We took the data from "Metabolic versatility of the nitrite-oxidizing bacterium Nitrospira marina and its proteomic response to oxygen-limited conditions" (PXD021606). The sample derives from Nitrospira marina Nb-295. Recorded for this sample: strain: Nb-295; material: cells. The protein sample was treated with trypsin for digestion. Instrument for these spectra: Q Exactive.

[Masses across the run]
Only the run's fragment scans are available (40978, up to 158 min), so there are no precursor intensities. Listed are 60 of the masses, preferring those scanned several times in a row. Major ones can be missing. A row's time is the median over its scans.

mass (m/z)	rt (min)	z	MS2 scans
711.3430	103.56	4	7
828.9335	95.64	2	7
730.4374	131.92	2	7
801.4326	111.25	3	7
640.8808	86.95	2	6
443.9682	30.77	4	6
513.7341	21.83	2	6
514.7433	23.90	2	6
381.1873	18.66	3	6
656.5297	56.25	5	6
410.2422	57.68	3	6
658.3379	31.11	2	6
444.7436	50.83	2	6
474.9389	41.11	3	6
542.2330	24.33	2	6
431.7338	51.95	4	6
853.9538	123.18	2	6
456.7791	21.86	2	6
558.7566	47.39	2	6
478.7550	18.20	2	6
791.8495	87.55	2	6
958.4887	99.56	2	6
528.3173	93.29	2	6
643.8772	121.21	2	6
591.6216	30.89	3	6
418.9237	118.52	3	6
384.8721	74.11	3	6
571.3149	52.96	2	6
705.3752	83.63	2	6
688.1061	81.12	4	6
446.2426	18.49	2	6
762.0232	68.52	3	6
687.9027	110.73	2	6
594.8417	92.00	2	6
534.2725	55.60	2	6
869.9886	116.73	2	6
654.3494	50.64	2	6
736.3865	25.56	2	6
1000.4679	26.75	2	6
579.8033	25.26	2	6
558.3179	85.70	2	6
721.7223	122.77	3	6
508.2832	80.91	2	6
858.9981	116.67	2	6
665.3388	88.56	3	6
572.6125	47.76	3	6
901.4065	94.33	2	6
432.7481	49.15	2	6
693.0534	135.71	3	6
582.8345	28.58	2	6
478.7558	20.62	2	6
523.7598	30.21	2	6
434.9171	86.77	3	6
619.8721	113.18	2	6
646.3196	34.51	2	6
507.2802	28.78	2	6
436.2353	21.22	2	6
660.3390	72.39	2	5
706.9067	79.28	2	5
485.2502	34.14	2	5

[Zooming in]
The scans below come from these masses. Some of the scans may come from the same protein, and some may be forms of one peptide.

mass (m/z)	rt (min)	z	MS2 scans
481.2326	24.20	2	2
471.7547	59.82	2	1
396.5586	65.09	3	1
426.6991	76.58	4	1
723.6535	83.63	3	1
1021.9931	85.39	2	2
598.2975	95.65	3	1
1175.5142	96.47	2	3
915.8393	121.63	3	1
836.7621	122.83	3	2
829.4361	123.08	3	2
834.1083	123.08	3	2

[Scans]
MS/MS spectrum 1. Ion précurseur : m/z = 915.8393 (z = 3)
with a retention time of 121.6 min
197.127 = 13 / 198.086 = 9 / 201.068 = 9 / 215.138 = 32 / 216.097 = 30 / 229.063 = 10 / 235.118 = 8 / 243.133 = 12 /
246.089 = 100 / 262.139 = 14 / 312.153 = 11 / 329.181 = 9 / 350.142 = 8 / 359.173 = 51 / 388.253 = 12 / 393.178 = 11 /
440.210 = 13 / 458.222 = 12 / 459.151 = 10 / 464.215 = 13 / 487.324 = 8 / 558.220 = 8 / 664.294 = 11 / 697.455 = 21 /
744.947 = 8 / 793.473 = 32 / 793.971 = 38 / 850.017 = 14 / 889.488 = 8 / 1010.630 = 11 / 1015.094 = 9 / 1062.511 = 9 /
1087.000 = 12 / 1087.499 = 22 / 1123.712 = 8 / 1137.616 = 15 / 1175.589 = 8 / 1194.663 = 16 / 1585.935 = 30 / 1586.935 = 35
Labelled peaks: no ion series assigned
Shortlist: unknown

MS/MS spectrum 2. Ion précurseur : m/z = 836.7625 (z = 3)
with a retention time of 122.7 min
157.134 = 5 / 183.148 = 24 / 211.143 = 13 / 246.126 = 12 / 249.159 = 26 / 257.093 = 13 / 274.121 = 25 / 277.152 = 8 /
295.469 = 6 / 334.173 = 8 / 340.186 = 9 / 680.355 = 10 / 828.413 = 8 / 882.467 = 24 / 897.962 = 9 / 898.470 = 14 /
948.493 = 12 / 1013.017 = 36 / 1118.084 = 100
Labelled peaks: 882.467 = y8, 897.962 = y17++, 948.493 = y18++ +T, 1013.017 = y19++ +E, 1118.084 = y21++ +PI, 274.121 = b2 +IC[+57.0215], 246.126 = a2, 183.148 = internal-PI-CO, 211.143 = internal-PI, 340.186 = internal-PIE, 898.470 = y17++ isotope
Shortlist:
1. IC[+57.0215]PIETPEGPNIGLITSLATYAR with a sodium ion in place of a proton (+21.982 Da) (unlocalised) (confidence 0.40)

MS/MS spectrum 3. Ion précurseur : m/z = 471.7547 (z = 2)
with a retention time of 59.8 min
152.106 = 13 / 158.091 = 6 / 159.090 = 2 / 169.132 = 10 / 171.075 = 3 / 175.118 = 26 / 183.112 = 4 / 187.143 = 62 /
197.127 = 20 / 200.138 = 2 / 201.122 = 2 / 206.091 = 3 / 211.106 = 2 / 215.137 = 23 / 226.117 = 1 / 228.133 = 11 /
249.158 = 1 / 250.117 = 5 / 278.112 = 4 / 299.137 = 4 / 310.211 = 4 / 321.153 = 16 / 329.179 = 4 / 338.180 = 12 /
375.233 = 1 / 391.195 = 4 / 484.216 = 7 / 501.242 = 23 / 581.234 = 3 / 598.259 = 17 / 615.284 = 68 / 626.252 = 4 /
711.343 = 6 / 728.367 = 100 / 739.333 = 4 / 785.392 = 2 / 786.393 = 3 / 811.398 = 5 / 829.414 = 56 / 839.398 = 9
Labelled peaks: 175.118 = y1 +R, 338.180 = y2 +Y, 501.242 = y3 +Y, 615.284 = y4 +N, 728.367 = y5 +L, 829.414 = y6 +T, 215.137 = b2 +LT, 158.091 = y1-NH3, 321.153 = y2-NH3, 484.216 = y3-NH3, 598.259 = y4-NH3, 711.343 = y5-NH3, 811.398 = y6-H2O, 197.127 = b2-H2O, 310.211 = b3-H2O, 187.143 = a2, 200.138 = internal-LN-CO, 228.133 = internal-LN, 250.117 = internal-NY-CO, 278.112 = internal-NY, 329.179 = internal-TLN, 391.195 = internal-LNY
Shortlist:
1. LTLNYYR (confidence 0.98)

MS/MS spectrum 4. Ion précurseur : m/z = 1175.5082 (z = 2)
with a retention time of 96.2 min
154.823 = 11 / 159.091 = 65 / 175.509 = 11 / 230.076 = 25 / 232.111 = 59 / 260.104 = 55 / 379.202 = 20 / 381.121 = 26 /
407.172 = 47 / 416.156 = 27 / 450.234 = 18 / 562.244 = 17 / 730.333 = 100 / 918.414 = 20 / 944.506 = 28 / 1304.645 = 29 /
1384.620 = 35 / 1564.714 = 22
Labelled peaks: 379.202 = y3 +MTK, 450.234 = y4 +A, 944.506 = y9, 1304.645 = y12 +EAC[+57.0215], 260.104 = b2 +C[+57.0215]V, 407.172 = b3 +F, 232.111 = a2, 381.121 = internal-C[+57.0215]GY
Shortlist:
1. C[+57.0215]VFC[+57.0215]GYC[+57.0215]VEAC[+57.0215]PVNALAMTK (confidence 0.90)

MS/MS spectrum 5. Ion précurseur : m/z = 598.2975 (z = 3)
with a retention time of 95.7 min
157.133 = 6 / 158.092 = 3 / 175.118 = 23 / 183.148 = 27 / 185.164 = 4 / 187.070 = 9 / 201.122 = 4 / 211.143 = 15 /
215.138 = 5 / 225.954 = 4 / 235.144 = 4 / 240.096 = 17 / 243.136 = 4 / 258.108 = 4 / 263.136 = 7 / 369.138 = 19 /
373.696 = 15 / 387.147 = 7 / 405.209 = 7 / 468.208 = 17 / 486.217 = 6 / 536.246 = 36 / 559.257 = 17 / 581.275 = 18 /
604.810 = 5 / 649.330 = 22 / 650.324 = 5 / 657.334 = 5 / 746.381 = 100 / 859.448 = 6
Labelled peaks: 175.118 = y1 +R, 405.209 = y3 +TE, 536.246 = y4 +M, 649.330 = y5 +L, 746.381 = y6 +P, 373.696 = y6++, 258.108 = b2 +EQ, 387.147 = b3 +E, 486.217 = b4 +V, 158.092 = y1-NH3, 240.096 = b2-H2O, 369.138 = b3-H2O, 468.208 = b4-H2O, 183.148 = internal-LP-CO, 187.070 = internal-GE, 211.143 = internal-LP, 235.144 = internal-VY-CO, 263.136 = internal-VY
Shortlist:
1. EQEVYVGELPLMTER (confidence 0.99)

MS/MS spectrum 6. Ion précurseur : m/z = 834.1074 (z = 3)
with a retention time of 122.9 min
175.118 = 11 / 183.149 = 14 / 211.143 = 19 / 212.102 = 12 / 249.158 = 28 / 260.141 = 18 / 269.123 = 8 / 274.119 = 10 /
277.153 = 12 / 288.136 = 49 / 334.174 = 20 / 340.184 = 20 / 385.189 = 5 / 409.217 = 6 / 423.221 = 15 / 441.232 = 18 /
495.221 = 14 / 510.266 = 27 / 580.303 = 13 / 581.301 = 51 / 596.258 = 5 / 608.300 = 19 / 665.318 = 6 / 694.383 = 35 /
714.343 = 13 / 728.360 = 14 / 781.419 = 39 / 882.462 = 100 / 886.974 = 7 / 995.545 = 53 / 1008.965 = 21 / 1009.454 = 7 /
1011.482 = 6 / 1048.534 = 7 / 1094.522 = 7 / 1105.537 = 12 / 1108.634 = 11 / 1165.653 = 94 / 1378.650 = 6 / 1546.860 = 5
Labelled peaks: 175.118 = y1 +R, 409.217 = y3 +YA, 510.266 = y4 +T, 581.301 = y5 +A, 694.383 = y6 +L, 781.419 = y7 +S, 882.462 = y8 +T, 995.545 = y9 +I, 1108.634 = y10 +L, 1165.653 = y11 +G, 1546.860 = y15, 886.974 = y17++ +PE, 288.136 = b2 +IC[+71.0371], 385.189 = b3 +P, 728.360 = b6 +IET, 1011.482 = b9 +PEG, 260.141 = a2, 183.149 = internal-PI-CO, 211.143 = internal-PI, 212.102 = internal-PN, 269.123 = internal-GPN, 340.184 = internal-PIE, 441.232 = internal-PIET, 495.221 = internal-PEGPN, 608.300 = internal-PEGPNI
Shortlist:
1. IC[+71.0371]PIETPEGPNIGLITSLATYAR (confidence 0.75)

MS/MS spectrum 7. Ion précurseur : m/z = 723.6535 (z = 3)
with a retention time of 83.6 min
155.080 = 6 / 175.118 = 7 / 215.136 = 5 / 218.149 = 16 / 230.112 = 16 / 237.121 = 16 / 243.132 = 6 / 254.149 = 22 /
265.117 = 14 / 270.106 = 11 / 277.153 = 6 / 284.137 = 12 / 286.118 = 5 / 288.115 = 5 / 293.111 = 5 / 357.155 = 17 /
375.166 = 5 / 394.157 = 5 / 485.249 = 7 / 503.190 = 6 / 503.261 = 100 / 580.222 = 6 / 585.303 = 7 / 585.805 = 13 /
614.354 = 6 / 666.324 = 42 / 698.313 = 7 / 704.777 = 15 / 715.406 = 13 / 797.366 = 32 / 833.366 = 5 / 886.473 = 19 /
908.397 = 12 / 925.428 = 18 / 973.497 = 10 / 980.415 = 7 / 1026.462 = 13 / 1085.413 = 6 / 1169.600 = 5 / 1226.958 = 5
Labelled peaks: 218.149 = y2 +AK, 503.261 = y5 +PGM, 666.324 = y6 +Y, 797.366 = y7 +M, 925.428 = y8 +Q, 1026.462 = y9 +T, 980.415 = b9, 908.397 = y8-NH3, 254.149 = b3-H2O, 833.366 = b8-H2O, 155.080 = internal-PG, 215.136 = internal-IE-CO, 230.112 = internal-TQ, 237.121 = internal-TY-CO, 243.132 = internal-IE, 265.117 = internal-TY, 270.106 = internal-GET-H2O, 286.118 = internal-PGM, 288.115 = internal-GET, 293.111 = internal-YE, 357.155 = internal-PGMA, 394.157 = internal-ETY
Shortlist:
1. SAIEGETYEYTQMYPGMAK (confidence 0.90)

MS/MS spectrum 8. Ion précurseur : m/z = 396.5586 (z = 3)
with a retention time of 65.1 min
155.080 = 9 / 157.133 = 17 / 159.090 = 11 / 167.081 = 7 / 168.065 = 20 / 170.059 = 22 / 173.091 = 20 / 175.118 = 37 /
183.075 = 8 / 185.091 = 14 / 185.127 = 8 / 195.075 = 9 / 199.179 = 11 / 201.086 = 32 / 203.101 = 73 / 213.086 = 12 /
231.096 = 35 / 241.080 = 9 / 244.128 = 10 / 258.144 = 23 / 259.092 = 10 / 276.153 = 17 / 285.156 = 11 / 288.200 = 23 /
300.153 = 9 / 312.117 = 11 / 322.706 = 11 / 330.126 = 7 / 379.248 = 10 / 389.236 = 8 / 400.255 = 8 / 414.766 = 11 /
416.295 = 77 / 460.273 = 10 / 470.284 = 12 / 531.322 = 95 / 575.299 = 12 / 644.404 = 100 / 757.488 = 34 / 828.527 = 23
Labelled peaks: 175.118 = y1 +R, 288.200 = y2 +L, 416.295 = y3 +K, 644.404 = y5 +VE, 322.706 = y5++, 757.488 = y6 +L, 379.248 = y6++, 828.527 = y7 +A, 414.766 = y7++, 231.096 = b2 +TE, 470.284 = y8-H2O++, 213.086 = b2-H2O, 203.101 = a2, 157.133 = internal-AL-CO, 173.091 = internal-EA-CO, 183.075 = internal-EA-H2O, 185.127 = internal-AL, 201.086 = internal-EA, 241.080 = internal-EE-H2O, 258.144 = internal-EK, 259.092 = internal-EE, 312.117 = internal-EEA-H2O, 330.126 = internal-EEA
Shortlist:
1. TEEALVEKLR (confidence 0.99)

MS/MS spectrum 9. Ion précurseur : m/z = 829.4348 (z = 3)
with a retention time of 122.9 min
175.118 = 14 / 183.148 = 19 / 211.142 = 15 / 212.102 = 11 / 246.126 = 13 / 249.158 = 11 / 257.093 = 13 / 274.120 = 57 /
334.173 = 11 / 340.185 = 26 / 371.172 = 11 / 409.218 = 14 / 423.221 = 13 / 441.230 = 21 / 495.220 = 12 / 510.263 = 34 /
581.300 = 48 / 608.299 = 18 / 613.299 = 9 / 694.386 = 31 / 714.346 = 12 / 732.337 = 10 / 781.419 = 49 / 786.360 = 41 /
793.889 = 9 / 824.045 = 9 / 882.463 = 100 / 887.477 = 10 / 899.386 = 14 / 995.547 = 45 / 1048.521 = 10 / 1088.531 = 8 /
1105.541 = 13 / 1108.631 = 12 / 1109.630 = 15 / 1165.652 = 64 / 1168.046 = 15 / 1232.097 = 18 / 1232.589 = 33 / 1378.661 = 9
Labelled peaks: 175.118 = y1 +R, 409.218 = y3 +YA, 510.263 = y4 +T, 581.300 = y5 +A, 694.386 = y6 +L, 781.419 = y7 +S, 882.463 = y8 +T, 995.547 = y9 +I, 1108.631 = y10 +L, 1165.652 = y11 +G, 274.120 = b2 +IC[+57.0215], 371.172 = b3 +P, 613.299 = b5 +IE, 714.346 = b6 +T, 1378.661 = b13, 246.126 = a2, 183.148 = internal-PI-CO, 211.142 = internal-PI, 212.102 = internal-PN, 340.185 = internal-PIE, 441.230 = internal-PIET, 495.220 = internal-PEGPN, 608.299 = internal-PEGPNI, 1109.630 = y10 isotope
Shortlist:
1. IC[+57.0215]PIETPEGPNIGLITSLATYAR (confidence 0.99)

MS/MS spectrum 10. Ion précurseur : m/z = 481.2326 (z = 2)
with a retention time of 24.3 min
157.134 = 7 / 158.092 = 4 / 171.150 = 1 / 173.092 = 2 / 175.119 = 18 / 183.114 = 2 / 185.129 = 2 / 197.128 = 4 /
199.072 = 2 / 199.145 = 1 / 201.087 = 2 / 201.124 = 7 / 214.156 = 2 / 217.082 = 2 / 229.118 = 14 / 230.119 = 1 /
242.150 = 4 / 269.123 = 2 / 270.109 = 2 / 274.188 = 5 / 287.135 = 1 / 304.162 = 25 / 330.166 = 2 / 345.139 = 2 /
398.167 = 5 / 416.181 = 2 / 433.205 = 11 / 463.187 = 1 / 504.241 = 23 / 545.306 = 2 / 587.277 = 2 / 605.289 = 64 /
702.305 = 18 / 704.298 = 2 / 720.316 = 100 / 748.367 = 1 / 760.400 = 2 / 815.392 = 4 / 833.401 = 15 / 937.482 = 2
Labelled peaks: 175.119 = y1 +R, 304.162 = y2 +E, 433.205 = y3 +E, 504.241 = y4 +A, 605.289 = y5 +T, 720.316 = y6 +D, 833.401 = y7 +I, 242.150 = b3 +GAI, 158.092 = y1-NH3, 287.135 = y2-NH3, 416.181 = y3-NH3, 587.277 = y5-H2O, 702.305 = y6-H2O, 815.392 = y7-H2O, 214.156 = a3, 157.134 = internal-AI-CO, 173.092 = internal-TA, 185.129 = internal-AI, 199.072 = internal-DT-H2O, 201.087 = internal-AE, 201.124 = internal-ID-CO, 217.082 = internal-DT, 229.118 = internal-ID, 330.166 = internal-IDT
Shortlist:
1. GAIDTAEER (confidence 0.99)

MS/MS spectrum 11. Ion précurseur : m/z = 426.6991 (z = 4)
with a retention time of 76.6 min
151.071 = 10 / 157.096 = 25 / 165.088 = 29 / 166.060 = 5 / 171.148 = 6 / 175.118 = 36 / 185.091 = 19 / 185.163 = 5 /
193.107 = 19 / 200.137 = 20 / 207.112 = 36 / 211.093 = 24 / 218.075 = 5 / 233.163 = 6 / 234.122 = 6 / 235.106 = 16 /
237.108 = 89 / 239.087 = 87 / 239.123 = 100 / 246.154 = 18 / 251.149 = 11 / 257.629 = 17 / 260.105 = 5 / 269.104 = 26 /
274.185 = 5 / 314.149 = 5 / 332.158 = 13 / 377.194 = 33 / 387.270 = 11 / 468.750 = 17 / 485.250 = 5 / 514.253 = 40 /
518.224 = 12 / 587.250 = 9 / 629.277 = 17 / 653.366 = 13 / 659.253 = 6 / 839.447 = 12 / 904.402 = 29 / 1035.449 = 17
Labelled peaks: 175.118 = y1 +R, 246.154 = y2 +A, 377.194 = y3 +M, 514.253 = y4 +H, 257.629 = y4++, 629.277 = y5 +D, 904.402 = y8 +GAF, 1035.449 = y9 +M, 518.224 = y9++, 185.091 = b2 +AP[+15.9949], 157.096 = a2, 260.105 = internal-MGA, 485.250 = internal-SFIH
Shortlist:
1. AP[+15.9949]SFIHMGAFDHMAR (confidence 0.60)
2. APSFIHM[+15.9949]GAFDHMAR (confidence 0.30)
3. APSFIH[+15.9949]MGAFDHMAR (confidence 0.10)

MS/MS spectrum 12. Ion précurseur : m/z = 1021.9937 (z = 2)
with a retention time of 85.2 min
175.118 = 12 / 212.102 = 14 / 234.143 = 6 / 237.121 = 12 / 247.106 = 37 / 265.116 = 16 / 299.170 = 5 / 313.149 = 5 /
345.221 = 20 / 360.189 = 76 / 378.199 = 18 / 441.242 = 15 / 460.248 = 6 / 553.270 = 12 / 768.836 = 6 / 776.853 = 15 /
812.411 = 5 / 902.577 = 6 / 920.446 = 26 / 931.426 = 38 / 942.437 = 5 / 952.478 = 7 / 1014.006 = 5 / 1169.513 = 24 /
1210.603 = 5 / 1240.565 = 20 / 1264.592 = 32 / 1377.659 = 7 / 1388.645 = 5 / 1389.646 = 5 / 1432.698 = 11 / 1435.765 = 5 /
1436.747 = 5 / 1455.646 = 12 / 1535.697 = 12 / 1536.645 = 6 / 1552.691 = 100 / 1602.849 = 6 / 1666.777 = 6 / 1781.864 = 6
Labelled peaks: 175.118 = y1 +R, 345.221 = y3 +AV, 460.248 = y4 +D, 952.478 = y8, 1169.513 = y10 +GC[+57.0215], 1240.565 = y11 +A, 1455.646 = y13 +NT, 1552.691 = y14 +P, 776.853 = y14++, 265.116 = b2 +YT, 378.199 = b3 +I, 247.106 = b2-H2O, 360.189 = b3-H2O, 237.121 = a2, 212.102 = internal-PN, 313.149 = internal-PNT
Shortlist:
1. YTILPNTAGC[+57.0215]YTVEDAVR (confidence 0.99)

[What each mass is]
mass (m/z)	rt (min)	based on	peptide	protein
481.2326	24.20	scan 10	GAIDTAEER	cobO
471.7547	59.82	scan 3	LTLNYYR	nuoC
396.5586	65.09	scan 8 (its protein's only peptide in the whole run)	TEEALVEKLR	Uncharacterized protein (A0ABM8R2V9) (rests on one peptide)
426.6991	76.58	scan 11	AP[+15.9949]SFIHMGAFDHMAR (site uncertain)	nuoC
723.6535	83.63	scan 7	SAIEGETYEYTQMYPGMAK	rbr
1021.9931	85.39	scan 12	YTILPNTAGC[+57.0215]YTVEDAVR	thiG
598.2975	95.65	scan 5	EQEVYVGELPLMTER	rpoB
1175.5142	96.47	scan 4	C[+57.0215]VFC[+57.0215]GYC[+57.0215]VEAC[+57.0215]PVNALAMTK	nuoI
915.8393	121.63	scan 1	unknown	-
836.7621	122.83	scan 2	IC[+57.0215]PIETPEGPNIGLITSLATYAR, carrying a sodium ion in place of a proton (+21.982 Da) at an undetermined site (only a guess)	rpoB, if the peptide is right
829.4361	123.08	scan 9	IC[+57.0215]PIETPEGPNIGLITSLATYAR	rpoB
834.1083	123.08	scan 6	IC[+71.0371]PIETPEGPNIGLITSLATYAR (uncertain)	rpoB, if the peptide is right

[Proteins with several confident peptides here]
- Scans 3 and 11: 2 peptides of NADH-quinone oxidoreductase subunit C/D 2 (nuoC, A0ABM8QJG4, Nitrospira defluvii). These scans cover residues 342-348 and 546-560 of its 583 residues.
- Scans 5 and 9: 2 peptides of DNA-directed RNA polymerase subunit beta (rpoB, A0A0K2GAJ6, Nitrospira moscoviensis). These scans cover residues 125-139 and 565-587 of its 1318 residues. Scans 2 and 6 may belong here too.